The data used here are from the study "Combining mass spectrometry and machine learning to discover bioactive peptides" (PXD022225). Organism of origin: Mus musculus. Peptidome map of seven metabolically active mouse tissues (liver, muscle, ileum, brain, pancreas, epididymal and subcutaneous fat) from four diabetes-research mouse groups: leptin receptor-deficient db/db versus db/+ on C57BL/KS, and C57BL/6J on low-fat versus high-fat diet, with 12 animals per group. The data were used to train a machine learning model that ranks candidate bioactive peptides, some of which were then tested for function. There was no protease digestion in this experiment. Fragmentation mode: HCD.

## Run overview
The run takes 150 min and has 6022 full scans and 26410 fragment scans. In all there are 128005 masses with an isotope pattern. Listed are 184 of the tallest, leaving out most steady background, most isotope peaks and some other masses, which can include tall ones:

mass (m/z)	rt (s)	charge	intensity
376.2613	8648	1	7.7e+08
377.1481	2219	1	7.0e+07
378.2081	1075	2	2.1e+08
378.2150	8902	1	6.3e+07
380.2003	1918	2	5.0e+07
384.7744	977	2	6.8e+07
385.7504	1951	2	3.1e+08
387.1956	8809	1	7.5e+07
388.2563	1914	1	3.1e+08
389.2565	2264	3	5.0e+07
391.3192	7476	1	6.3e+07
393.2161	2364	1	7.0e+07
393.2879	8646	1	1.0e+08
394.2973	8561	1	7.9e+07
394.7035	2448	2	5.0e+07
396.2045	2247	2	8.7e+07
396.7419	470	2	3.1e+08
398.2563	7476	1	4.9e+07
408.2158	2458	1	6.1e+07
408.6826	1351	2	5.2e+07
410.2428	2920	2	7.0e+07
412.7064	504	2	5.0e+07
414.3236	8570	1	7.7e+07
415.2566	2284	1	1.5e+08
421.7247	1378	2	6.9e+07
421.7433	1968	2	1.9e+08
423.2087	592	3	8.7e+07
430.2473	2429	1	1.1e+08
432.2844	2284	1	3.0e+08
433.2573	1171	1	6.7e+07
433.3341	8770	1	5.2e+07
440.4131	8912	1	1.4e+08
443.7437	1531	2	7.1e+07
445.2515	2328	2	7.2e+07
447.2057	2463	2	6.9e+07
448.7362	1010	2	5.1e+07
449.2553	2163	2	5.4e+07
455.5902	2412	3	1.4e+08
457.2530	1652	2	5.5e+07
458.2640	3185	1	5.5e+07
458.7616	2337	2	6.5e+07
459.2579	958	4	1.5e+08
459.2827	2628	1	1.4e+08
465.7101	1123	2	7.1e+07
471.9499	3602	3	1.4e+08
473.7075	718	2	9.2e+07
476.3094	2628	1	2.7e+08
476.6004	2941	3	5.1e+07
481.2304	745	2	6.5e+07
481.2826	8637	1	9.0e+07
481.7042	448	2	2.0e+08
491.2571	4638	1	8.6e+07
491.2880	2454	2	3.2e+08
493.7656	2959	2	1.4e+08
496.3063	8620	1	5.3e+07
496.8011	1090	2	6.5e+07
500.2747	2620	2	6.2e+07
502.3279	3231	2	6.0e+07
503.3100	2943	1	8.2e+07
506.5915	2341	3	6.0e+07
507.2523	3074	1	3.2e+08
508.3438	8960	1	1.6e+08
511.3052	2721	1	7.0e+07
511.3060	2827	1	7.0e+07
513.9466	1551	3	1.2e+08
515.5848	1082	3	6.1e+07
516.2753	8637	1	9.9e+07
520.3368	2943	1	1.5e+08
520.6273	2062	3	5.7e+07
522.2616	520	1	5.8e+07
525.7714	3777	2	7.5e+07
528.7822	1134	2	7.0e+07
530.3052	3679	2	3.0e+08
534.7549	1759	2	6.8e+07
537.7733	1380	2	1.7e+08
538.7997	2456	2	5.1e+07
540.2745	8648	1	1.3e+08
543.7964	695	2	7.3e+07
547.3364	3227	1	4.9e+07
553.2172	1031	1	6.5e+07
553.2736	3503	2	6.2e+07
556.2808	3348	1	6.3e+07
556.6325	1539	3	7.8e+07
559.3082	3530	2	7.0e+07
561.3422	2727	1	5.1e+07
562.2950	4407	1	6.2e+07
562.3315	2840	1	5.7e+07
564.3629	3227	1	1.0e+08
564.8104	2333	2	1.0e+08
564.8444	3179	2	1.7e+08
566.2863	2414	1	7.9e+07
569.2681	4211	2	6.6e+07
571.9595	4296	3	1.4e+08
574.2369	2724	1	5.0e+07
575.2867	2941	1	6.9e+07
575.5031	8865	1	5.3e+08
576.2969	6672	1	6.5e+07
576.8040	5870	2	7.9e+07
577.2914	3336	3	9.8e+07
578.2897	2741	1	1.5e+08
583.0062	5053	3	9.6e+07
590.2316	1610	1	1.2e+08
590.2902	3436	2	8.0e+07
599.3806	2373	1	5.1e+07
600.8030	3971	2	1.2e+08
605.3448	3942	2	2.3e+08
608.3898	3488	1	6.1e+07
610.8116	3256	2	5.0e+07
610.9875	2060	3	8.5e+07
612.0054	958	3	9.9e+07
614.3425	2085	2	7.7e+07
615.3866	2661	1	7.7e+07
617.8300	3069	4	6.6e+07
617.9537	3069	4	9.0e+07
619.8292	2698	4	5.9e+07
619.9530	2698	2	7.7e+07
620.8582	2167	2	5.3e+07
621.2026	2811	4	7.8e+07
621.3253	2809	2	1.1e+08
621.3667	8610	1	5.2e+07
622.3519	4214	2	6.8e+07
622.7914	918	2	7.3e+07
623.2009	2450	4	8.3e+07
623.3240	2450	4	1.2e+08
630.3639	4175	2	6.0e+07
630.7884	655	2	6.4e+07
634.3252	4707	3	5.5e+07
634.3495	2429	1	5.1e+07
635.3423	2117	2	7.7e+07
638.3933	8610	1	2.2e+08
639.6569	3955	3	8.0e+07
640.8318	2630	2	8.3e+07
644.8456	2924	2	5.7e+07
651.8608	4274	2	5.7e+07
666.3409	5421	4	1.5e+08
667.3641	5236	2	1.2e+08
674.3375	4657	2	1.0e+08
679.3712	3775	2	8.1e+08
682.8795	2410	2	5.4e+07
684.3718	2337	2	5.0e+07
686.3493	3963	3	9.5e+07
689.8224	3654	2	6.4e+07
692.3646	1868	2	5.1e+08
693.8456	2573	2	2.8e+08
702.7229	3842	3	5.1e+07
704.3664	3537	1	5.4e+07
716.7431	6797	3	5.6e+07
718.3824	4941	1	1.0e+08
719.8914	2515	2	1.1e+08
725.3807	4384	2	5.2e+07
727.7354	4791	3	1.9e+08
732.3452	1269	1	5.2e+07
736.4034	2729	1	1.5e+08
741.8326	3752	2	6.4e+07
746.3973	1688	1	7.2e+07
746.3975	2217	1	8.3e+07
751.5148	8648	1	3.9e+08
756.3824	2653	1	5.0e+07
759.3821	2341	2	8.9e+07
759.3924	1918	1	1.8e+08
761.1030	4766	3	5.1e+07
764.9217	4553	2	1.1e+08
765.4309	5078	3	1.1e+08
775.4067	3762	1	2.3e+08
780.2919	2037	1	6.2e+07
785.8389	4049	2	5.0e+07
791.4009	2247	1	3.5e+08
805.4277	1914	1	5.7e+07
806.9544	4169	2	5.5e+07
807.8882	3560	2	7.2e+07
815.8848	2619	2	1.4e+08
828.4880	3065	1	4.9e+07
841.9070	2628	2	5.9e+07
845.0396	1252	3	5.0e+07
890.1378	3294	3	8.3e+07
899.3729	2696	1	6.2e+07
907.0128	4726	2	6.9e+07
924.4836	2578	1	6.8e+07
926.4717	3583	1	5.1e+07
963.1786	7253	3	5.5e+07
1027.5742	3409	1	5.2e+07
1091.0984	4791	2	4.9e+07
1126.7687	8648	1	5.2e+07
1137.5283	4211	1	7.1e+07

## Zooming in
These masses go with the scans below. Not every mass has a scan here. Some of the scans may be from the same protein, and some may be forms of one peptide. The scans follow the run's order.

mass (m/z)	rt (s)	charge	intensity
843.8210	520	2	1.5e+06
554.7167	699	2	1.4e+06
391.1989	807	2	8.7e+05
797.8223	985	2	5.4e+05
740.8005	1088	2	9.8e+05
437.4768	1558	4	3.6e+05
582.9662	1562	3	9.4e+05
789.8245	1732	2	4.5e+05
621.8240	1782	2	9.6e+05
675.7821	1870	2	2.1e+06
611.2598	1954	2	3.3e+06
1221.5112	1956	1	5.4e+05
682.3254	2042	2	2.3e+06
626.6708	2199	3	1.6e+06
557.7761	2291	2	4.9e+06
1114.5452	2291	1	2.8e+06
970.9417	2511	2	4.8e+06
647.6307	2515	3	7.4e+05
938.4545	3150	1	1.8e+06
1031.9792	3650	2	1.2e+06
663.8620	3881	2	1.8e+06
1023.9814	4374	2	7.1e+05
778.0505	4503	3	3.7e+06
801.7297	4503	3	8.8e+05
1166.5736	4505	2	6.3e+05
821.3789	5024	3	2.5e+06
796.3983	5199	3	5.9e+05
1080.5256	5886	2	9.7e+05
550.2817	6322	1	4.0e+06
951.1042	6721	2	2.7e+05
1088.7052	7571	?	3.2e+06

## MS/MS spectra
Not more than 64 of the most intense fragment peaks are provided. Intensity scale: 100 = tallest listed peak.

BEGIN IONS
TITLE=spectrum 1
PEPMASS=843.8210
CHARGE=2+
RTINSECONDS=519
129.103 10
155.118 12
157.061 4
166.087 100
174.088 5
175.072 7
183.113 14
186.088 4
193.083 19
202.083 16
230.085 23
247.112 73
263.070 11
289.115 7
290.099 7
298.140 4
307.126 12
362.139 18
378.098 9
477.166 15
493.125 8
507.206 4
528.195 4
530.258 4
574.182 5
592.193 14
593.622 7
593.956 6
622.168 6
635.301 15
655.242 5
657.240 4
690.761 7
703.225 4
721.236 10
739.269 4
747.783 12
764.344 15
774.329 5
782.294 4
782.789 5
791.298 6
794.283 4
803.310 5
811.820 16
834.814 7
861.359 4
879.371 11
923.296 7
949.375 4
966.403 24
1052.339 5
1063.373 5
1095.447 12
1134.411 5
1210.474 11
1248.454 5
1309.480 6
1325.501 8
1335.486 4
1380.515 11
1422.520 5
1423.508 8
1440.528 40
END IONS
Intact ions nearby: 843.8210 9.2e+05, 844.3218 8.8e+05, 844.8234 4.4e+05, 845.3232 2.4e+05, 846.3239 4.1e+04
Interpreted peaks: 193.083 -> y2 +SS | 307.126 -> y3 +N | 507.206 -> y5 +EA | 635.301 -> y6 +K | 764.344 -> y7 +E | 879.371 -> y8 +D | 966.403 -> y9 +S | 1095.447 -> y10 +E | 1210.474 -> y11 +D | 1325.501 -> y12 +D | 1440.528 -> y13 +D | 794.283 -> y14^2 +M[+15.9949] | 247.112 -> b2 +VM[+15.9949] | 362.139 -> b3 +D | 477.166 -> b4 +D | 592.193 -> b5 +D | 721.236 -> b6 +E | 923.296 -> b8 +SD | 1052.339 -> b9 +E | 1309.480 -> b11 +KE | 655.242 -> b11^2 | 1380.515 -> b12 +A | 690.761 -> b12^2 | 747.783 -> b13^2 +N | 791.298 -> b14^2 +S | 175.072 -> y2-H2O | 289.115 -> y3-H2O | 290.099 -> y3-NH3 | 861.359 -> y8-H2O | 949.375 -> y9-NH3 | 1422.520 -> y13-H2O | 1423.508 -> y13-NH3 | 183.113 -> b2-CH4SO | 298.140 -> b3-CH4SO | 528.195 -> b5-CH4SO | 574.182 -> b5-H2O | 657.240 -> b6-CH4SO | 703.225 -> b6-H2O | 739.269 -> b13-NH3^2 | 782.294 -> b14-H2O^2 | 782.789 -> b14-NH3^2 | 811.820 -> p-CH4SO^2 | 834.814 -> p-H2O^2 | 174.088 -> int(NS-CO) | 186.088 -> int(AN) | 202.083 -> int(NS) | 263.070 -> int(M[+15.9949]D) | 378.098 -> int(M[+15.9949]DD) | 493.125 -> int(M[+15.9949]DDD)
Proposed sequence: VM[+15.9949]DDDESDEKEANSS
Match probability: 99%
From: NFU1 iron-sulfur cluster scaffold homolog, mitochondrial (Nfu1, Q9QZ23)

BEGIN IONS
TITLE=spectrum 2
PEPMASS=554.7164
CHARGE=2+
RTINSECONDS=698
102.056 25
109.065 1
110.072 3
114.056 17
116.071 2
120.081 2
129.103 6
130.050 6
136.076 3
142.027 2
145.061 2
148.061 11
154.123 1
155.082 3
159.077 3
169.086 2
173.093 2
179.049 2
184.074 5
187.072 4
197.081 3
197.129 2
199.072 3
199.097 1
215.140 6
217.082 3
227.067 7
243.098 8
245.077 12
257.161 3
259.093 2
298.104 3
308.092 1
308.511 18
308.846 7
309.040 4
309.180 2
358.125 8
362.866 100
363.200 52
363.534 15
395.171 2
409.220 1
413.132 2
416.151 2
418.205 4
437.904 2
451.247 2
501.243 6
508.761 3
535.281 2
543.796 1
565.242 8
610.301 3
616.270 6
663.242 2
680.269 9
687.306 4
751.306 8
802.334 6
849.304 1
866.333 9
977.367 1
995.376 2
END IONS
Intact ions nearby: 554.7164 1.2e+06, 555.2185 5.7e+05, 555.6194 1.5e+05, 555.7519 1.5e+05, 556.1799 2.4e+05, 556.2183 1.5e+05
Interpreted peaks: 148.061 -> y1 +E | 418.205 -> y3 +RN | 565.242 -> y4 +M[+15.9949] | 680.269 -> y5 +D | 751.306 -> y6 +A | 866.333 -> y7 +D | 995.376 -> y8 +E | 114.056 -> b1 +[+42.0106]-A | 243.098 -> b2 +E | 358.125 -> b3 +D | 130.050 -> y1-H2O | 245.077 -> y2-NH3 | 501.243 -> y4-CH4SO | 616.270 -> y5-CH4SO | 663.242 -> y5-NH3 | 687.306 -> y6-CH4SO | 802.334 -> y7-CH4SO | 849.304 -> y7-NH3 | 977.367 -> y8-H2O | 102.056 -> Imm-E
Proposed sequence: [+42.0106]-AEDADM[+15.9949]RNE
Match probability: 99%
From: Synaptosomal-associated protein 25 (Snap25, P60879)

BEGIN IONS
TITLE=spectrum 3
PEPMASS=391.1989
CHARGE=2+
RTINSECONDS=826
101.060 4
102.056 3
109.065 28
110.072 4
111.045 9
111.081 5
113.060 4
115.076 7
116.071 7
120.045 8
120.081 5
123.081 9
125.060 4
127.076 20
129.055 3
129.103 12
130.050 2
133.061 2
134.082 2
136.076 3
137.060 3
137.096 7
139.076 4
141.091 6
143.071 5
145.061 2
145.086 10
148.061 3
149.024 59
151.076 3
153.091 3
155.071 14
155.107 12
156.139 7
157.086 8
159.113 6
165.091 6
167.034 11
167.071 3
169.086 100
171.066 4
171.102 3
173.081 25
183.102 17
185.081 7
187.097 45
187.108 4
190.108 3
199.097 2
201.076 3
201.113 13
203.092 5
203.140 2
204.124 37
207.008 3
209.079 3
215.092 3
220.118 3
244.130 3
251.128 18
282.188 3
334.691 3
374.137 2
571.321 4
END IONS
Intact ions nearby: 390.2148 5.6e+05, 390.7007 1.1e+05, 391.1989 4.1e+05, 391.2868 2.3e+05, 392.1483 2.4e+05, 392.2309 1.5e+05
Interpreted peaks: no assignments
Proposed sequence: none found

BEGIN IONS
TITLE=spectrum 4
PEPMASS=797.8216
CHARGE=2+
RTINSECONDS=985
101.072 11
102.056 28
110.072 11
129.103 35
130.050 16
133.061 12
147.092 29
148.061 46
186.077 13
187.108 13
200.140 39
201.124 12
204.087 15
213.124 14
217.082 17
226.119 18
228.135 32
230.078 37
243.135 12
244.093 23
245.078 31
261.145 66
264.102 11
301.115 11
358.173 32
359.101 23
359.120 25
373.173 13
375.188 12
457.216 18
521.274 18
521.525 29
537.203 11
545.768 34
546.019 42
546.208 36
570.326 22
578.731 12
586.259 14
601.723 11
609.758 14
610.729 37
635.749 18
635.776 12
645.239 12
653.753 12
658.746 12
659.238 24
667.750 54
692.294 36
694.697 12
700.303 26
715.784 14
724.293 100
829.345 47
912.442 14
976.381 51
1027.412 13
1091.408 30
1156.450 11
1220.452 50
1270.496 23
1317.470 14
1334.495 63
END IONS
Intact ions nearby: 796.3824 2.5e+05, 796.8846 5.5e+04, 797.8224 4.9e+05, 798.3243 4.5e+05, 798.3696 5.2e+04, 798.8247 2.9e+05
Interpreted peaks: 148.061 -> y1 +E | 261.145 -> y2 +L | 375.188 -> y3 +N | 230.078 -> b2 +ND | 301.115 -> b3 +A | 457.216 -> b4 +R | 586.259 -> b5 +E | 700.303 -> b6 +N | 829.345 -> b7 +E | 976.381 -> b8 +M[+15.9949] | 1091.408 -> b9 +D | 546.208 -> b9^2 | 1220.452 -> b10 +E | 610.729 -> b10^2 | 1334.495 -> b11 +N | 667.750 -> b11^2 | 724.293 -> b12^2 +L | 130.050 -> y1-H2O | 243.135 -> y2-H2O | 1027.412 -> b9-CH4SO | 537.203 -> b9-H2O^2 | 1156.450 -> b10-CH4SO | 601.723 -> b10-H2O^2 | 1270.496 -> b11-CH4SO | 1317.470 -> b11-NH3 | 658.746 -> b11-H2O^2 | 659.238 -> b11-NH3^2 | 715.784 -> b12-NH3^2 | 200.140 -> int(NL-CO) | 217.082 -> int(DE-CO) | 228.135 -> int(NL) | 244.093 -> int(EN) | 245.078 -> int(DE) | 359.120 -> int(DEN) | 102.056 -> Imm-E
Proposed sequence: NDARENEM[+15.9949]DENLE
Match probability: 99%
From: Synaptosomal-associated protein 25 (Snap25, P60879)

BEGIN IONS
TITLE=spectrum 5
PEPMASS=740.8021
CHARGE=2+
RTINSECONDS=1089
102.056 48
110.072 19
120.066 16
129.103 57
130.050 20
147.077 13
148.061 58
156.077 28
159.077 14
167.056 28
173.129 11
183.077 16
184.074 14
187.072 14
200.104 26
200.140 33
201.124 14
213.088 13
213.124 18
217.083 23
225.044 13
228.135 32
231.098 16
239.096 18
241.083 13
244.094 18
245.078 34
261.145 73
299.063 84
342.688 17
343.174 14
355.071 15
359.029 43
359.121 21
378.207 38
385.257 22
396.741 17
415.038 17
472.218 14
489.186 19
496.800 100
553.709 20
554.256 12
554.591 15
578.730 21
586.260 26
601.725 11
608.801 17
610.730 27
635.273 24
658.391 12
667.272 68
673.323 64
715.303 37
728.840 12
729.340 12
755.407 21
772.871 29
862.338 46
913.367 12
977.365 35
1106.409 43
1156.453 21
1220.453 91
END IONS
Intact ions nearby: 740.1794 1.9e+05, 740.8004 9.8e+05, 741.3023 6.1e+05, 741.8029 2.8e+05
Against scan 4, this peptide measures about 114.04 Da lighter. Recurring here: that scan's y1 and y2. Moved by the same mass: that scan's b3 to 187.072 (b2 here), b4 to 343.174 (b3 here), b5 to 472.218 (b4 here), b6 to 586.260 (b5 here), b7 to 715.303 (b6 here).
Interpreted peaks: 148.061 -> y1 +E | 261.145 -> y2 +L | 187.072 -> b2 +DA | 343.174 -> b3 +R | 472.218 -> b4 +E | 586.260 -> b5 +N | 715.303 -> b6 +E | 862.338 -> b7 +M[+15.9949] | 977.365 -> b8 +D | 489.186 -> b8^2 | 1106.409 -> b9 +E | 553.709 -> b9^2 | 1220.453 -> b10 +N | 610.730 -> b10^2 | 667.272 -> b11^2 +L | 130.050 -> y1-H2O | 913.367 -> b8-CH4SO | 1156.453 -> b10-CH4SO | 601.725 -> b10-H2O^2 | 159.077 -> a2 | 359.121 -> int(DEN) | 102.056 -> Imm-E
Proposed sequence: DARENEM[+15.9949]DENLE
Match probability: 99%
From: Synaptosomal-associated protein 25 (Snap25, P60879)

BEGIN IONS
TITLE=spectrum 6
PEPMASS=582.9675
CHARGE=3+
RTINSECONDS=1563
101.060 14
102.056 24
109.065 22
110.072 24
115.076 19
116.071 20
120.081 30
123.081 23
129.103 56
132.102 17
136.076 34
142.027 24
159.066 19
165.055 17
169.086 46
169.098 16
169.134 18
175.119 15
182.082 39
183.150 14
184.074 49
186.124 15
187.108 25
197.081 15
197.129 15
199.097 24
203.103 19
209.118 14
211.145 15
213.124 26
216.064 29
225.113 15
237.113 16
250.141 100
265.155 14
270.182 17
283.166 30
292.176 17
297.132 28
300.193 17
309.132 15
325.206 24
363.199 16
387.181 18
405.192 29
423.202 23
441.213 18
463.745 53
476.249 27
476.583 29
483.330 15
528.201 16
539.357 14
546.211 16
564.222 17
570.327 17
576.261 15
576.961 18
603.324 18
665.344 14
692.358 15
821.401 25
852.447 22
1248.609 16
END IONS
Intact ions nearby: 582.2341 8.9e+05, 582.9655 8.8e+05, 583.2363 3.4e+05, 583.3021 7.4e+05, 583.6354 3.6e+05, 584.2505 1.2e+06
Interpreted peaks: 175.119 -> y1 +R | 363.199 -> y3 +ST | 692.358 -> y6 +SLE | 821.401 -> y7 +E | 1248.609 -> y11 | 250.141 -> b4^2 | 463.745 -> b8^2 | 576.961 -> p-H2O^3 | 102.056 -> Imm-E
Proposed sequence: RRADQLADESLESTR
Match probability: 90%
From: Synaptosomal-associated protein 25 (Snap25, P60879)

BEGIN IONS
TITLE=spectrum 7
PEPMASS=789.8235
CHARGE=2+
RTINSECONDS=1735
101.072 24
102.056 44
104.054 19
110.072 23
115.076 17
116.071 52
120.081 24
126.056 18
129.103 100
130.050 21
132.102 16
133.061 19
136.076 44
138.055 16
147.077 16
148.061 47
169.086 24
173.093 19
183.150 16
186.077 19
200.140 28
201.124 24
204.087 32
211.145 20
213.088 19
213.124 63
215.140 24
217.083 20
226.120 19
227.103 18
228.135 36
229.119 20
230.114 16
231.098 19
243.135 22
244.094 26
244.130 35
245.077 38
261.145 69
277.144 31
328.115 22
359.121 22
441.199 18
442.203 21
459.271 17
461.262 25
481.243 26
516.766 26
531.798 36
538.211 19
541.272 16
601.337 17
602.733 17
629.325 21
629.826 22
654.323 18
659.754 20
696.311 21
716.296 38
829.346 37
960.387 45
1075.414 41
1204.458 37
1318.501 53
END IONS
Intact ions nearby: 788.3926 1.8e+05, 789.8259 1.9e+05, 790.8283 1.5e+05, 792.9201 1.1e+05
Against scan 4, the neutral mass is about 16.00 Da lighter. The peaks in common include that scan's b7, y1 and y2. Shifted by that mass, divided by the ion's charge: scan 4's b8 to 960.387, b9 to 1075.414, b9^2 to 538.211, b10 to 1204.458, b10^2 to 602.733.
Interpreted peaks: 148.061 -> y1 +E | 261.145 -> y2 +L | 829.346 -> b7 | 960.387 -> b8 +M | 1075.414 -> b9 +D | 538.211 -> b9^2 | 1204.458 -> b10 +E | 602.733 -> b10^2 | 1318.501 -> b11 +N | 659.754 -> b11^2 | 716.296 -> b12^2 +L | 130.050 -> y1-H2O | 243.135 -> y2-H2O | 359.121 -> int(DEN) | 102.056 -> Imm-E | 104.054 -> Imm-M
Proposed sequence: NDARENEMDENLE
Match probability: 99%
From: Synaptosomal-associated protein 25 (Snap25, P60879)

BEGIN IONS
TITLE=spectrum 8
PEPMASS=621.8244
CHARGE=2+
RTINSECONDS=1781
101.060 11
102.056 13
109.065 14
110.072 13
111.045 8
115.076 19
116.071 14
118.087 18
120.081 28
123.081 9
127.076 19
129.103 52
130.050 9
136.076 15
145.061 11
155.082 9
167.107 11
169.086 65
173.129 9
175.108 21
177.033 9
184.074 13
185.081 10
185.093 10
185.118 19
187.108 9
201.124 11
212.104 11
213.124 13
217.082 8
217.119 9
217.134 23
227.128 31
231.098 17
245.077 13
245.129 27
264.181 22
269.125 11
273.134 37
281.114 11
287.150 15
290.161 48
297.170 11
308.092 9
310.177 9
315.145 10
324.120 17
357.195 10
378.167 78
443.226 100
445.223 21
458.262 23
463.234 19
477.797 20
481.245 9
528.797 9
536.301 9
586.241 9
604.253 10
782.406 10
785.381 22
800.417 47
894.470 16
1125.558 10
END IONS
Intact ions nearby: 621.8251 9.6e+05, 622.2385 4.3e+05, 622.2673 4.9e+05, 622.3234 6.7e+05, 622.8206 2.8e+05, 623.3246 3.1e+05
Interpreted peaks: 118.087 -> y1 +V | 175.108 -> y2 +G | 443.226 -> y6 | 785.381 -> y10 | 458.262 -> b4 | 800.417 -> b8 | 1125.558 -> b13 | 782.406 -> b8-H2O | 212.104 -> int(PGG) | 269.125 -> int(PGGG) | 102.056 -> Imm-E
Proposed sequence: KSELPSSAPGGGGV
Match probability: 90%
From: FXYD domain-containing ion transport regulator 7 (Fxyd7, P59648)

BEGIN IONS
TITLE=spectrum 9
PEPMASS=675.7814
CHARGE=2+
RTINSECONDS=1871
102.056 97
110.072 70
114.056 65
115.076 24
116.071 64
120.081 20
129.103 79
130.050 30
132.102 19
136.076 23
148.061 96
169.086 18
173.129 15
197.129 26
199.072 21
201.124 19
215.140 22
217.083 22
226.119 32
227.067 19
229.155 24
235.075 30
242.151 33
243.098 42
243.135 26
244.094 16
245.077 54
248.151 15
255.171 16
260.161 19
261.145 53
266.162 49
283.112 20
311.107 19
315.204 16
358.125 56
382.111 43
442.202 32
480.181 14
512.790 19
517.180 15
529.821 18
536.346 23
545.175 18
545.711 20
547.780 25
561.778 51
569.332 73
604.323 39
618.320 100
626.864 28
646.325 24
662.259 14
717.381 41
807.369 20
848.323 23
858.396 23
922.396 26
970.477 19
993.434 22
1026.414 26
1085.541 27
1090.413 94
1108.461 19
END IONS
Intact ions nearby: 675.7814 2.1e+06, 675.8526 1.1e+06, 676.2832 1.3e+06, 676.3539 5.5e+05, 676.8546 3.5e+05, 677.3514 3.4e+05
Relative to scan 2, this peptide measures about 242.13 Da heavier. Recurring here: that scan's b1, b2, b3 and y1. Moved by the same mass: scan 2's y4 to 807.369 (y6 here), y5 to 922.396 (y7 here), y6 to 993.434 (y8 here), y7 to 1108.461 (y9 here).
Interpreted peaks: 148.061 -> y1 +E | 261.145 -> y2 +L | 807.369 -> y6 | 922.396 -> y7 +D | 993.434 -> y8 +A | 1108.461 -> y9 +D | 114.056 -> b1 +[+42.0106]-A | 243.098 -> b2 +E | 358.125 -> b3 +D | 1090.413 -> b9 | 545.711 -> b9^2 | 130.050 -> y1-H2O | 243.135 -> y2-H2O | 858.396 -> y7-CH4SO | 1026.414 -> b9-CH4SO | 102.056 -> Imm-E
Proposed sequence: [+42.0106]-AEDADM[+15.9949]RNELE
Match probability: 99%
From: Synaptosomal-associated protein 25 (Snap25, P60879)

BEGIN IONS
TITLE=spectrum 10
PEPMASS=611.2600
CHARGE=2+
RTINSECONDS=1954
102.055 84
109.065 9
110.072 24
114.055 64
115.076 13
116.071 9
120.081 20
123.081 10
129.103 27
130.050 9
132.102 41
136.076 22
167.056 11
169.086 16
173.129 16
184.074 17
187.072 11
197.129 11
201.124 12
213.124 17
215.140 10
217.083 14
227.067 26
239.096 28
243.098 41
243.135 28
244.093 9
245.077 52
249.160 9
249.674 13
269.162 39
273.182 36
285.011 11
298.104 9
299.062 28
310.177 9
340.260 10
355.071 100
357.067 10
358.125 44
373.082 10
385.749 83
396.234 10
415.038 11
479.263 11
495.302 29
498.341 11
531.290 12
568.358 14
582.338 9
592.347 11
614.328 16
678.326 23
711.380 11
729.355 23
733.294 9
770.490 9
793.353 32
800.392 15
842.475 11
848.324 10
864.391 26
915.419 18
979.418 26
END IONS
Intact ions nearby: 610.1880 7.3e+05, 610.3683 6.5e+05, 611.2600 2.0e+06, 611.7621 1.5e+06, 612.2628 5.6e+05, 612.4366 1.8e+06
Compared with scan 2, this peptide measures about 113.09 Da heavier. Shared peaks include that scan's b1, b2 and b3. Moved by the same mass: that scan's y3 to 531.290 (y4 here), y4 to 678.326 (y5 here), y5 to 793.353 (y6 here), y6 to 864.391 (y7 here), y7 to 979.418 (y8 here).
Interpreted peaks: 132.102 -> y1 +L | 531.290 -> y4 +RNE | 678.326 -> y5 +M[+15.9949] | 793.353 -> y6 +D | 864.391 -> y7 +A | 979.418 -> y8 +D | 114.055 -> b1 +[+42.0106]-A | 243.098 -> b2 +E | 358.125 -> b3 +D | 243.135 -> y2-H2O | 614.328 -> y5-CH4SO | 729.355 -> y6-CH4SO | 800.392 -> y7-CH4SO | 915.419 -> y8-CH4SO | 102.055 -> Imm-E
Proposed sequence: [+42.0106]-AEDADM[+15.9949]RNEL
Match probability: 99%
From: Synaptosomal-associated protein 25 (Snap25, P60879)

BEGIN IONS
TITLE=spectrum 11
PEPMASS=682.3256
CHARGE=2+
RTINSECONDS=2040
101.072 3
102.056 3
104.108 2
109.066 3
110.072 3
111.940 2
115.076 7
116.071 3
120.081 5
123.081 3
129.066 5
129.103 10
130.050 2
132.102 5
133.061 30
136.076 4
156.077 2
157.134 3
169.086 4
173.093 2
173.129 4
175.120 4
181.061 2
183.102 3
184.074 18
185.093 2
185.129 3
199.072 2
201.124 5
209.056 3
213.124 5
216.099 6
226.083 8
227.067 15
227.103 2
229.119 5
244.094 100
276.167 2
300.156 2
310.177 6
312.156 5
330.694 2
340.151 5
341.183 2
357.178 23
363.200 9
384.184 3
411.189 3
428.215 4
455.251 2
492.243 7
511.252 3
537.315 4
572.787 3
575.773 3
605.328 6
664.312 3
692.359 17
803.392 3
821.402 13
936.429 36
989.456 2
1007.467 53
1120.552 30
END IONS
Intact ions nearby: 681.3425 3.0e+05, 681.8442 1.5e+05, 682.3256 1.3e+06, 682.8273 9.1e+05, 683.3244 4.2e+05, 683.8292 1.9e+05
Relative to scan 6, this peptide measures about 383.24 Da lighter. Shared peaks include that scan's y1, y3, y6 and y7.
Interpreted peaks: 175.120 -> y1 +R | 276.167 -> y2 +T | 363.200 -> y3 +S | 492.243 -> y4 +E | 605.328 -> y5 +L | 692.359 -> y6 +S | 821.402 -> y7 +E | 936.429 -> y8 +D | 1007.467 -> y9 +A | 1120.552 -> y10 +L | 244.094 -> b2 +DQ | 357.178 -> b3 +L | 428.215 -> b4 +A | 803.392 -> y7-H2O | 989.456 -> y9-H2O | 226.083 -> b2-H2O | 227.067 -> b2-NH3 | 340.151 -> b3-NH3 | 411.189 -> b4-NH3 | 216.099 -> a2 | 157.134 -> int(LA-CO) | 173.129 -> int(SL-CO) | 185.129 -> int(LA) | 201.124 -> int(SL) | 300.156 -> int(LAD) | 101.072 -> Imm-Q | 102.056 -> Imm-E
Proposed sequence: DQLADESLESTR
Match probability: 99%
From: Synaptosomal-associated protein 25 (Snap25, P60879)

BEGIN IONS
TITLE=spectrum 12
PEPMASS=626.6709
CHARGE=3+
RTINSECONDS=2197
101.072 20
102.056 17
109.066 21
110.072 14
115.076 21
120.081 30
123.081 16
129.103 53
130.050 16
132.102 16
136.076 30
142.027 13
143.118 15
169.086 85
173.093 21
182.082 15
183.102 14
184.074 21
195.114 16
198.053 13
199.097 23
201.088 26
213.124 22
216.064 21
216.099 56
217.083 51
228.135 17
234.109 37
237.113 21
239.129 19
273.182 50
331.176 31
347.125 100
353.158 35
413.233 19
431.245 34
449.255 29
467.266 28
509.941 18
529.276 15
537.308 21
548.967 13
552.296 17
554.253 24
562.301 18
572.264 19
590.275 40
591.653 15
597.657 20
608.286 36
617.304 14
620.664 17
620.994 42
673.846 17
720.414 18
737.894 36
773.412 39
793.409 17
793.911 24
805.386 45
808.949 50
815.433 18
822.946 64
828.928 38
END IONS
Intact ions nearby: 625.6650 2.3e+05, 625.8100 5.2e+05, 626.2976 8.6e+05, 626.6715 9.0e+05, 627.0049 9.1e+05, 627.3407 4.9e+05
Interpreted peaks: 234.109 -> y2 +QS | 537.308 -> y10^2 | 130.050 -> b1 +[+42.0106]-S | 562.301 -> b4 +RIY | 805.386 -> b6 +QD | 673.846 -> b11^2 | 737.894 -> b12^2 +K | 773.412 -> b13^2 +A | 822.946 -> b14^2 +V | 216.099 -> y2-H2O | 217.083 -> y2-NH3 | 102.056 -> a1 | 620.664 -> p-H2O^3 | 620.994 -> p-NH3^3 | 101.072 -> Imm-Q | 136.076 -> Imm-Y
Proposed sequence: [+42.0106]-SRIYQDSALRNKAVQS
Match probability: 90%
From: Arpin (Arpin, Q9D0A3)

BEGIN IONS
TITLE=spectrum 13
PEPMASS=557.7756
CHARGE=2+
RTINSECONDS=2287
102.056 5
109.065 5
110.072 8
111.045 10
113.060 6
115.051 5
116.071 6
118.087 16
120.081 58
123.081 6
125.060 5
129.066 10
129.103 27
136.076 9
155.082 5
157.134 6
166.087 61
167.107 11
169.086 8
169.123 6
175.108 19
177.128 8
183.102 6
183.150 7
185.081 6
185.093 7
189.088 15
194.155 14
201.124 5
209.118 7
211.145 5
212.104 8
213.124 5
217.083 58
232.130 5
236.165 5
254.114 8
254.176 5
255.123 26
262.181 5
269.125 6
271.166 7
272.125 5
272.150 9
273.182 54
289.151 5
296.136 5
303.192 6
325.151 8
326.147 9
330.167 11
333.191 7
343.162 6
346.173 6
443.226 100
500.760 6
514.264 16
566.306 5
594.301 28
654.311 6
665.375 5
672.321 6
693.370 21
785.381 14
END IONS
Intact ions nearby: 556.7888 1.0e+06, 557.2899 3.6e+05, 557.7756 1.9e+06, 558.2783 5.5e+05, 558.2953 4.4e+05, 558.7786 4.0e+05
Against scan 8, the neutral mass is about 128.10 Da lighter. Shared peaks include scan 8's y1, y2, y6 and y10. Shifted by that mass: that scan's b4 to 330.167 (b3 here), b8 to 672.321 (b7 here).
Interpreted peaks: 118.087 -> y1 +V | 175.108 -> y2 +G | 232.130 -> y3 +G | 289.151 -> y4 +G | 346.173 -> y5 +G | 443.226 -> y6 +P | 514.264 -> y7 +A | 785.381 -> y10 +PSS | 217.083 -> b2 +SE | 330.167 -> b3 +L | 672.321 -> b7 | 654.311 -> b7-H2O | 189.088 -> a2 | 212.104 -> int(PGG) | 254.114 -> int(PSS-H2O) | 269.125 -> int(PGGG) | 272.125 -> int(PSS) | 326.147 -> int(PGGGG) | 343.162 -> int(PSSA) | 102.056 -> Imm-E
Proposed sequence: SELPSSAPGGGGV
Match probability: 99%
From: FXYD domain-containing ion transport regulator 7 (Fxyd7, P59648)

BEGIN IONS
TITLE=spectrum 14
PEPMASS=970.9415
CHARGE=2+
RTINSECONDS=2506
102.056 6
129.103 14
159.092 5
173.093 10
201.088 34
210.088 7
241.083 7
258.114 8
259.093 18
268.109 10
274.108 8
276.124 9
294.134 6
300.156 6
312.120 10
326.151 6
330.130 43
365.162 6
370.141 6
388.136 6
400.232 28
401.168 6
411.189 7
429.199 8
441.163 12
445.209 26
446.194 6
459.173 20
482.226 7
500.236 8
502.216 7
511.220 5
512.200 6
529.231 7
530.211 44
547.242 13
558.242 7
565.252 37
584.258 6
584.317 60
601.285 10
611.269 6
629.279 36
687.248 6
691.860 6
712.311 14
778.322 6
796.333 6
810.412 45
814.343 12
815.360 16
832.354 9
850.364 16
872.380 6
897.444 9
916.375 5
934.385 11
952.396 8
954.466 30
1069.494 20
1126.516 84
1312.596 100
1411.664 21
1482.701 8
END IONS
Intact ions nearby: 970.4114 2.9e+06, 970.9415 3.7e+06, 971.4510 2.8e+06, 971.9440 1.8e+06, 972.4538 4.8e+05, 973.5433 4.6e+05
Interpreted peaks: 400.232 -> y3 +PRE-[-0.9840] | 584.317 -> y5 +PS | 810.412 -> y7 +PE | 897.444 -> y8 +S | 954.466 -> y9 +G | 1069.494 -> y10 +D | 1126.516 -> y11 +G | 1312.596 -> y12 +W | 1411.664 -> y13 +V | 1482.701 -> y14 +A | 201.088 -> b2 +AE | 330.130 -> b3 +E | 459.173 -> b4 +E | 530.211 -> b5 +A | 629.279 -> b6 +V | 815.360 -> b7 +W | 872.380 -> b8 +G | 312.120 -> b3-H2O | 441.163 -> b4-H2O | 512.200 -> b5-H2O | 611.269 -> b6-H2O | 173.093 -> a2 | 502.216 -> a5 | 601.285 -> a6 | 241.083 -> int(EE-H2O) | 259.093 -> int(EE) | 300.156 -> int(EAV) | 388.136 -> int(EEE) | 411.189 -> int(SPEP) | 429.199 -> int(EEAV) | 102.056 -> Imm-E | 159.092 -> Imm-W
Proposed sequence: AEEEAVWGDGSPEPSPRE-[-0.9840]
Match probability: 99%
From: Pro-opiomelanocortin (Pomc, P01193)

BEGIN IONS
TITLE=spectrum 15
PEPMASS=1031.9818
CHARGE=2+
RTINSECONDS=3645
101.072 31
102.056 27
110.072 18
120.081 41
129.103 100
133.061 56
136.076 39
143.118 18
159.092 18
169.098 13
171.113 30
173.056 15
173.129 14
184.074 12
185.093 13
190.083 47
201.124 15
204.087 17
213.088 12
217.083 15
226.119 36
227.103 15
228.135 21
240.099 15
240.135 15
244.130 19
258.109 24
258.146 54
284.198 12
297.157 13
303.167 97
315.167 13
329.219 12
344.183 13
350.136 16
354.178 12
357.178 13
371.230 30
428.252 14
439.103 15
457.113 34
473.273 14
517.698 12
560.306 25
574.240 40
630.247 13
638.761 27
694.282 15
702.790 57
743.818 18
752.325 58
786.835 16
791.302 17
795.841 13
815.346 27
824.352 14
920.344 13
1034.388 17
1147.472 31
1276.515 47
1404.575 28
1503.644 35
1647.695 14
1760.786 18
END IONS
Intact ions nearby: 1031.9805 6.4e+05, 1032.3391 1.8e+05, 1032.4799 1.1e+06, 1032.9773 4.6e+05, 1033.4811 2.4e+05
Interpreted peaks: 133.061 -> y1 +N | 190.083 -> y2 +G | 303.167 -> y3 +I | 473.273 -> y5 +GI | 560.306 -> y6 +S | 791.302 -> b6 | 920.344 -> b7 +E | 1034.388 -> b8 +N | 1147.472 -> b9 +L | 574.240 -> b9^2 | 1276.515 -> b10 +E | 638.761 -> b10^2 | 1404.575 -> b11 +Q | 702.790 -> b11^2 | 1503.644 -> b12 +V | 752.325 -> b12^2 | 795.841 -> b13^2 +S | 1647.695 -> b14 +G | 824.352 -> b14^2 | 1760.786 -> b15 +I | 173.056 -> y2-NH3 | 630.247 -> b10-NH3^2 | 694.282 -> b11-NH3^2 | 743.818 -> b12-NH3^2 | 786.835 -> b13-H2O^2 | 815.346 -> b14-H2O^2 | 143.118 -> int(GI-CO) | 171.113 -> int(GI) | 226.119 -> int(VSG-H2O) | 228.135 -> int(NL) | 240.099 -> int(EQ-H2O) | 240.135 -> int(SGI-H2O) | 244.130 -> int(VSG) | 258.109 -> int(EQ) | 258.146 -> int(SGI) | 284.198 -> int(GII) | 297.157 -> int(QVS-H2O) | 315.167 -> int(QVS) | 357.178 -> int(ENL) | 371.230 -> int(SGII) | 101.072 -> Imm-Q | 102.056 -> Imm-E
Proposed sequence: RENEM[+15.9949]DENLEQVSGIIGN
Match probability: 99%
From: Synaptosomal-associated protein 25 (Snap25, P60879)

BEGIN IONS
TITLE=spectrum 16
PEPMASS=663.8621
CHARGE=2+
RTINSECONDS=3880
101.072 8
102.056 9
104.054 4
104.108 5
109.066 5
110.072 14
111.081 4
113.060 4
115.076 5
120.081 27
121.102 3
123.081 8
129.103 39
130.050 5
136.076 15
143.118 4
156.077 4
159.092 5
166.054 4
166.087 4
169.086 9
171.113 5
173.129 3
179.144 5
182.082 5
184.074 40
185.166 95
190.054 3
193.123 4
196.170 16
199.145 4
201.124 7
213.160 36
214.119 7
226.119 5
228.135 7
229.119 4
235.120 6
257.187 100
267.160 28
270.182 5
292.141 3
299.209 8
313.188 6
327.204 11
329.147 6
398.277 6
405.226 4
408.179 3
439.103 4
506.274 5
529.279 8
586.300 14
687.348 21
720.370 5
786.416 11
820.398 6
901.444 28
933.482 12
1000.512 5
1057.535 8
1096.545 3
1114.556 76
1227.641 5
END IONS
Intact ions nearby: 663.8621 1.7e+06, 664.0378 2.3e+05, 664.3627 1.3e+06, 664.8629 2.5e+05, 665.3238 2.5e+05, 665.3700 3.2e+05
Interpreted peaks: 182.082 -> y1 +Y | 529.279 -> y4 +PHL | 586.300 -> y5 +G | 687.348 -> y6 +T | 786.416 -> y7 +V | 901.444 -> y8 +D | 1000.512 -> y9 +V | 1057.535 -> y10 +G | 1114.556 -> y11 +G | 1227.641 -> y12 +L | 213.160 -> b2 +VL | 270.182 -> b3 +G | 327.204 -> b4 +G | 1096.545 -> y11-H2O | 185.166 -> a2 | 299.209 -> a4 | 143.118 -> int(LG-CO) | 171.113 -> int(LG) | 173.129 -> int(VT-CO) | 201.124 -> int(VT) | 214.119 -> int(GGV) | 228.135 -> int(LGG) | 235.120 -> int(PH) | 292.141 -> int(GPH) | 329.147 -> int(GGVD) | 405.226 -> int(GPHL) | 110.072 -> Imm-H | 136.076 -> Imm-Y
Proposed sequence: VLGGVDVTGPHLY
Match probability: 99%
From: Proteasome subunit beta type-7 (Psmb7, P70195)

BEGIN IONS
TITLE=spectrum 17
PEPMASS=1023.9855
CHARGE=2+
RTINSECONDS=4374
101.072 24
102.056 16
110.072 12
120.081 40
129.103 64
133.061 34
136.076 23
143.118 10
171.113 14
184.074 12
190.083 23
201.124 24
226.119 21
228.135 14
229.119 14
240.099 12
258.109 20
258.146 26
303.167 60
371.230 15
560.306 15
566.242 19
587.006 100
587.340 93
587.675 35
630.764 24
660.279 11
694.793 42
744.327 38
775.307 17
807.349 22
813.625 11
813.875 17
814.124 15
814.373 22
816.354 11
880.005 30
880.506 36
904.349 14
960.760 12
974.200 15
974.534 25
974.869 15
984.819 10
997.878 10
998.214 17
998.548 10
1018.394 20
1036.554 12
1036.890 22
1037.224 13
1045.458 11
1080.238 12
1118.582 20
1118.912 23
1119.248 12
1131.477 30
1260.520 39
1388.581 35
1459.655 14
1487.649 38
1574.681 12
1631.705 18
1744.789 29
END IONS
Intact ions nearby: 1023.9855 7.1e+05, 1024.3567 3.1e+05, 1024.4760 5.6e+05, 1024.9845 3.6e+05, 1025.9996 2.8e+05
Relative to scan 15, the neutral mass is about 15.99 Da lighter. The peaks in common include that scan's y1, y2, y3 and y6. Moved by the same mass, divided by the ion's charge: scan 15's b6 to 775.307, b7 to 904.349, b8 to 1018.394, b9 to 1131.477, b9^2 to 566.242.
Interpreted peaks: 133.061 -> y1 +N | 190.083 -> y2 +G | 303.167 -> y3 +I | 560.306 -> y6 +SGI | 660.279 -> b5 | 775.307 -> b6 +D | 904.349 -> b7 +E | 1018.394 -> b8 +N | 1131.477 -> b9 +L | 566.242 -> b9^2 | 1260.520 -> b10 +E | 630.764 -> b10^2 | 1388.581 -> b11 +Q | 694.793 -> b11^2 | 1487.649 -> b12 +V | 744.327 -> b12^2 | 1574.681 -> b13 +S | 1631.705 -> b14 +G | 816.354 -> b14^2 | 1744.789 -> b15 +I | 807.349 -> b14-H2O^2 | 1459.655 -> a12 | 258.146 -> int(SGI) | 371.230 -> int(SGII) | 101.072 -> Imm-Q | 102.056 -> Imm-E
Proposed sequence: RENEMDENLEQVSGIIGN
Match probability: 99%
From: Synaptosomal-associated protein 25 (Snap25, P60879)

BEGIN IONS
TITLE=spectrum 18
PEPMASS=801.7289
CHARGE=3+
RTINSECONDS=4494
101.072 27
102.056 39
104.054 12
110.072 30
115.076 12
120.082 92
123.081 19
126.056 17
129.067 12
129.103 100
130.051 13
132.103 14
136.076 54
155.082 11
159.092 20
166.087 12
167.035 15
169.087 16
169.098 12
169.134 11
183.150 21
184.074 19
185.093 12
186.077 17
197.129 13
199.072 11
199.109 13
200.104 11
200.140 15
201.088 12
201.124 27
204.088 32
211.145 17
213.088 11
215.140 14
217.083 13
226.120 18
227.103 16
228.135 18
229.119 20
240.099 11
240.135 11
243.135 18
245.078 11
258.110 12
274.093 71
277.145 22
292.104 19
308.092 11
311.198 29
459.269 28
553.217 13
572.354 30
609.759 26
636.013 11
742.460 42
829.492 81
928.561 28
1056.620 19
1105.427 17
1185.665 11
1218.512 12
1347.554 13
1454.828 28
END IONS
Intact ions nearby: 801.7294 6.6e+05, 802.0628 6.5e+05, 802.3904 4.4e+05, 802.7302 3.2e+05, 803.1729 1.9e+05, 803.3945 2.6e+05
Interpreted peaks: 459.269 -> y4 | 572.354 -> y5 +I | 742.460 -> y7 +GI | 829.492 -> y8 +S | 928.561 -> y9 +V | 1056.620 -> y10 +Q | 1185.665 -> y11 +E | 1105.427 -> b9 | 553.217 -> b9^2 | 1218.512 -> b10 +L | 609.759 -> b10^2 | 1347.554 -> b11 +E | 101.072 -> Imm-Q | 102.056 -> Imm-E | 104.054 -> Imm-M
Proposed sequence: ARENEM[+15.9949]DENLEQVSGIIGNLR
Match probability: 90%
From: Synaptosomal-associated protein 25 (Snap25, P60879)

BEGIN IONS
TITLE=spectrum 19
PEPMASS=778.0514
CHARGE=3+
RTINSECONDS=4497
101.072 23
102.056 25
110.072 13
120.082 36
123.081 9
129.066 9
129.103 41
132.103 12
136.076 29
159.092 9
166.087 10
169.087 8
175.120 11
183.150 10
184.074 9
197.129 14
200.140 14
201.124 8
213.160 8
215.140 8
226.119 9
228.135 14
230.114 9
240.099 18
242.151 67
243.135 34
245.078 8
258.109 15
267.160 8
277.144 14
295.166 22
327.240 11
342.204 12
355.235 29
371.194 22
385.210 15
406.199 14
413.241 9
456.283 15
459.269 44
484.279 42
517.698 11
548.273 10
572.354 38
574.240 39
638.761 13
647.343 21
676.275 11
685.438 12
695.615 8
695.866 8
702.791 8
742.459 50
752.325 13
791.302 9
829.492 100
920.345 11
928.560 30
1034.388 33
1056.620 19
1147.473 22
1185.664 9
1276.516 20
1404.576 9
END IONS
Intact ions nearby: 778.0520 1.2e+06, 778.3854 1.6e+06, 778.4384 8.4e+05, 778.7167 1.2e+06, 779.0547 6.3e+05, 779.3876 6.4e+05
Relative to scan 18, the neutral mass is about 71.03 Da lighter. Recurring here: scan 18's y4, y5, y7, y8, y9, y10 and y11. Shifted by that mass, divided by the ion's charge: scan 18's b9 to 1034.388 (b8 here), b9^2 to 517.698 (b8^2 here), b10 to 1147.473 (b9 here), b10^2 to 574.240 (b9^2 here), b11 to 1276.516 (b10 here).
Interpreted peaks: 175.120 -> y1 +R | 459.269 -> y4 +GNL | 572.354 -> y5 +I | 685.438 -> y6 +I | 742.459 -> y7 +G | 829.492 -> y8 +S | 928.560 -> y9 +V | 1056.620 -> y10 +Q | 1185.664 -> y11 +E | 676.275 -> b5 | 791.302 -> b6 +D | 920.345 -> b7 +E | 1034.388 -> b8 +N | 517.698 -> b8^2 | 1147.473 -> b9 +L | 574.240 -> b9^2 | 1276.516 -> b10 +E | 638.761 -> b10^2 | 1404.576 -> b11 +Q | 702.791 -> b11^2 | 752.325 -> b12^2 +V | 200.140 -> int(NL-CO) | 215.140 -> int(LE-CO) | 228.135 -> int(NL) | 230.114 -> int(EQ-CO) | 240.099 -> int(EQ-H2O) | 243.135 -> int(LE) | 245.078 -> int(DE) | 258.109 -> int(EQ) | 371.194 -> int(LEQ) | 101.072 -> Imm-Q | 102.056 -> Imm-E
Proposed sequence: RENEM[+15.9949]DENLEQVSGIIGNLR
Match probability: 99%
From: Synaptosomal-associated protein 25 (Snap25, P60879)

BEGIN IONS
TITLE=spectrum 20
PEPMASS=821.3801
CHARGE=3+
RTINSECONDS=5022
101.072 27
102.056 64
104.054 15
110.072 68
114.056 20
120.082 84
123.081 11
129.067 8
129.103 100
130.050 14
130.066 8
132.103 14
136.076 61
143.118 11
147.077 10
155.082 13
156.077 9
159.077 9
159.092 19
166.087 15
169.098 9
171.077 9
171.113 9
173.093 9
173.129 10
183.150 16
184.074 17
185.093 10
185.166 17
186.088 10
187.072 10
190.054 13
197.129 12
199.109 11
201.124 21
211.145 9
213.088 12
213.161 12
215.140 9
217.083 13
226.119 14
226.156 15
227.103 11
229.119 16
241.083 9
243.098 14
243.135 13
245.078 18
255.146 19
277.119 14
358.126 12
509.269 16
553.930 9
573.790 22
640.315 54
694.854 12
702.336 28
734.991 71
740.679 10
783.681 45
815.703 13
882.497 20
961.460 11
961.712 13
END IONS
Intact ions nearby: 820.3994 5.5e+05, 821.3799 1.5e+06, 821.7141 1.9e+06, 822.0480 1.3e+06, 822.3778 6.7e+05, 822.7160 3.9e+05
Compared with scan 9, the neutral mass is about 1111.57 Da heavier. Shared peaks include that scan's b1, b2 and b3.
Interpreted peaks: 132.103 -> y1 +L | 509.269 -> y8^2 | 573.790 -> y9^2 +E | 694.854 -> y11^2 +LE | 702.336 -> y17^3 | 740.679 -> y18^3 +D | 114.056 -> b1 +[+42.0106]-A | 243.098 -> b2 +E | 358.126 -> b3 +D | 243.135 -> y2-NH3 | 815.703 -> p-NH3^3 | 101.072 -> Imm-Q | 102.056 -> Imm-E | 104.054 -> Imm-M
Proposed sequence: [+42.0106]-AEDADMRNELEEMQRRADQL
Match probability: 90%
From: Synaptosomal-associated protein 25 (Snap25, P60879)

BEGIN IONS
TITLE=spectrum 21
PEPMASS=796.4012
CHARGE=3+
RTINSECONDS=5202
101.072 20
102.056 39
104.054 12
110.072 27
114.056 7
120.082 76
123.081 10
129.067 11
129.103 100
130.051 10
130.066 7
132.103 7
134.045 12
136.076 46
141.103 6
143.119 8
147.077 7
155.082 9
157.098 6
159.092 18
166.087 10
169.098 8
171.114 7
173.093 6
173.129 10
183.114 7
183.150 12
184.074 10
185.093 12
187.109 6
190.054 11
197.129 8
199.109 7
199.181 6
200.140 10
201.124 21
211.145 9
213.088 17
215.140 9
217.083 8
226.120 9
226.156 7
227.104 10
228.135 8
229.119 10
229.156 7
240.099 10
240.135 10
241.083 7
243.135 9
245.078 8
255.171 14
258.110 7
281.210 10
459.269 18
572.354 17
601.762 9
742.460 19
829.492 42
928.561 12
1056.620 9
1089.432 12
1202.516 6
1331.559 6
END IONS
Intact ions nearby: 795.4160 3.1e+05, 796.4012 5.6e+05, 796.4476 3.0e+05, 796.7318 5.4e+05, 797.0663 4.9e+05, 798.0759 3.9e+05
Relative to scan 18, this peptide measures about 15.98 Da lighter. Recurring here: scan 18's y4, y5, y7, y8, y9 and y10. Shifted by that mass, divided by the ion's charge: scan 18's b9 to 1089.432, b10 to 1202.516, b10^2 to 601.762, b11 to 1331.559.
Interpreted peaks: 459.269 -> y4 | 572.354 -> y5 +I | 742.460 -> y7 +GI | 829.492 -> y8 +S | 928.561 -> y9 +V | 1056.620 -> y10 +Q | 1089.432 -> b9 | 1202.516 -> b10 +L | 601.762 -> b10^2 | 1331.559 -> b11 +E | 101.072 -> Imm-Q | 102.056 -> Imm-E | 104.054 -> Imm-M
Proposed sequence: ARENEMDENLEQVSGIIGNLR
Match probability: 90%
From: Synaptosomal-associated protein 25 (Snap25, P60879)

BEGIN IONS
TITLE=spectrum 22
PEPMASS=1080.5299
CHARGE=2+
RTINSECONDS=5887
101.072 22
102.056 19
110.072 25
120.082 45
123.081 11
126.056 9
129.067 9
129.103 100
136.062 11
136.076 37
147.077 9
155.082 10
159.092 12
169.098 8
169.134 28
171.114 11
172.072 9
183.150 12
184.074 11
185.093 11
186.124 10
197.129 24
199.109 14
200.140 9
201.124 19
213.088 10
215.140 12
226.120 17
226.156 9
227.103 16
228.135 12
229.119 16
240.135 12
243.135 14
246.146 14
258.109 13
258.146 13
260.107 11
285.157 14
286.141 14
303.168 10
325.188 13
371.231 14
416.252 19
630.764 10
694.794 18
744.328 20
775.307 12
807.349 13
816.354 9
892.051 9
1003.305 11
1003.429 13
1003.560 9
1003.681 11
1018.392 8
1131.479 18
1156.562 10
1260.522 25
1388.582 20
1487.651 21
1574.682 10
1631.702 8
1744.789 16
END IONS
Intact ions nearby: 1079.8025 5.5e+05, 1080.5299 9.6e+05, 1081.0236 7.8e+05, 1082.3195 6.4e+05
Against scan 17, this peptide measures about 113.09 Da heavier. Recurring here: scan 17's b11, b11^2, b12, b12^2, b13, b14, b14^2 and b15. Moved by the same mass: that scan's y1 to 246.146 (y2 here), y2 to 303.168 (y3 here), y3 to 416.252 (y4 here).
Interpreted peaks: 246.146 -> y2 +NL | 303.168 -> y3 +G | 416.252 -> y4 +I | 775.307 -> b6 | 1018.392 -> b8 +EN | 1131.479 -> b9 +L | 1260.522 -> b10 +E | 630.764 -> b10^2 | 1388.582 -> b11 +Q | 694.794 -> b11^2 | 1487.651 -> b12 +V | 744.328 -> b12^2 | 1574.682 -> b13 +S | 1631.702 -> b14 +G | 816.354 -> b14^2 | 1744.789 -> b15 +I | 228.135 -> y2-H2O | 229.119 -> y2-NH3 | 285.157 -> y3-H2O | 286.141 -> y3-NH3 | 807.349 -> b14-H2O^2 | 240.135 -> int(SGI-H2O) | 258.146 -> int(SGI) | 371.231 -> int(SGII) | 101.072 -> Imm-Q | 102.056 -> Imm-E
Proposed sequence: RENEMDENLEQVSGIIGNL
Match probability: 90%
From: Synaptosomal-associated protein 25 (Snap25, P60879)

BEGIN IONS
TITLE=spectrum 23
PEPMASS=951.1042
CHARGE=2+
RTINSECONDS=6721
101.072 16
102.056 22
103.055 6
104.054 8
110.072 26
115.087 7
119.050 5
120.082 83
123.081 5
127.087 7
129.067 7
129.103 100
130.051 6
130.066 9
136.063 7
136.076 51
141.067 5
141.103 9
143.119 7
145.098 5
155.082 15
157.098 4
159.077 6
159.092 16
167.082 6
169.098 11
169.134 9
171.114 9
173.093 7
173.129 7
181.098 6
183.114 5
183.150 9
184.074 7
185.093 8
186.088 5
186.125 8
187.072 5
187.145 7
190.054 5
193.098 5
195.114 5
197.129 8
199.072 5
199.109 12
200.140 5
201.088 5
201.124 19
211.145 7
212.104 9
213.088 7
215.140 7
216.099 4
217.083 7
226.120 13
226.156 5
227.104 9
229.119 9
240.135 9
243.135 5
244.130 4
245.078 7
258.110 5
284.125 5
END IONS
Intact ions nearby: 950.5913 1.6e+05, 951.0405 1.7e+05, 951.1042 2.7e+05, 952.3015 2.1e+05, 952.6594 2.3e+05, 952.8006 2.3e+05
Interpreted peaks: no assignments
Proposed sequence: no reliable match

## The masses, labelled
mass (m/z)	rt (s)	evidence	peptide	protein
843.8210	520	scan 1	VM[+15.9949]DDDESDEKEANSS	Nfu1
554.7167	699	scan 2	[+42.0106]-AEDADM[+15.9949]RNE	Snap25
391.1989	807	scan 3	unknown	-
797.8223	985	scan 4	NDARENEM[+15.9949]DENLE	Snap25
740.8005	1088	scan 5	DARENEM[+15.9949]DENLE	Snap25
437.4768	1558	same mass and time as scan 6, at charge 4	RRADQLADESLESTR	Snap25
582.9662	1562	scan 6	RRADQLADESLESTR	Snap25
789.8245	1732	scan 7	NDARENEMDENLE	Snap25
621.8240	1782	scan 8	KSELPSSAPGGGGV	Fxyd7
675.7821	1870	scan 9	[+42.0106]-AEDADM[+15.9949]RNELE	Snap25
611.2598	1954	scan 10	[+42.0106]-AEDADM[+15.9949]RNEL	Snap25
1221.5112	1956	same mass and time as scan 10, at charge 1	[+42.0106]-AEDADM[+15.9949]RNEL	Snap25
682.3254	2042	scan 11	DQLADESLESTR	Snap25
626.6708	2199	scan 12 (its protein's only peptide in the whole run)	[+42.0106]-SRIYQDSALRNKAVQS	Arpin (rests on one peptide)
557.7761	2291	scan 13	SELPSSAPGGGGV	Fxyd7
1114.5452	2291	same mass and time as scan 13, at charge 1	SELPSSAPGGGGV	Fxyd7
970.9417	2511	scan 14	AEEEAVWGDGSPEPSPRE-[-0.9840]	Pomc
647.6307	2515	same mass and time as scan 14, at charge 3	AEEEAVWGDGSPEPSPRE-[-0.9840]	Pomc
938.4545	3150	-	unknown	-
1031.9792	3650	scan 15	RENEM[+15.9949]DENLEQVSGIIGN	Snap25
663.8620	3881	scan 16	VLGGVDVTGPHLY	Psmb7
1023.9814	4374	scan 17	RENEMDENLEQVSGIIGN	Snap25
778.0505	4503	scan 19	RENEM[+15.9949]DENLEQVSGIIGNLR	Snap25
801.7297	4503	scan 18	ARENEM[+15.9949]DENLEQVSGIIGNLR	Snap25
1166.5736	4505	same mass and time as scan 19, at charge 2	RENEM[+15.9949]DENLEQVSGIIGNLR	Snap25
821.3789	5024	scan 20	[+42.0106]-AEDADMRNELEEMQRRADQL	Snap25
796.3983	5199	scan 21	ARENEMDENLEQVSGIIGNLR	Snap25
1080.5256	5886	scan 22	RENEMDENLEQVSGIIGNL	Snap25
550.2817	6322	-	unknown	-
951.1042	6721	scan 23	unknown	-
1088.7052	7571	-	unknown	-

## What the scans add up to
- Scans 2, 4, 5, 6, 7, 9, 10, 11, 15, 17, 18, 19, 20, 21 and 22: 12 peptides of Synaptosomal-associated protein 25 (Snap25, P60879). These scans cover residues 2-30 and 139-161 of its 206 residues.
- Scans 8 and 13: 2 peptides of FXYD domain-containing ion transport regulator 7 (Fxyd7, P59648). These scans cover residues 67-80 of its 80 residues.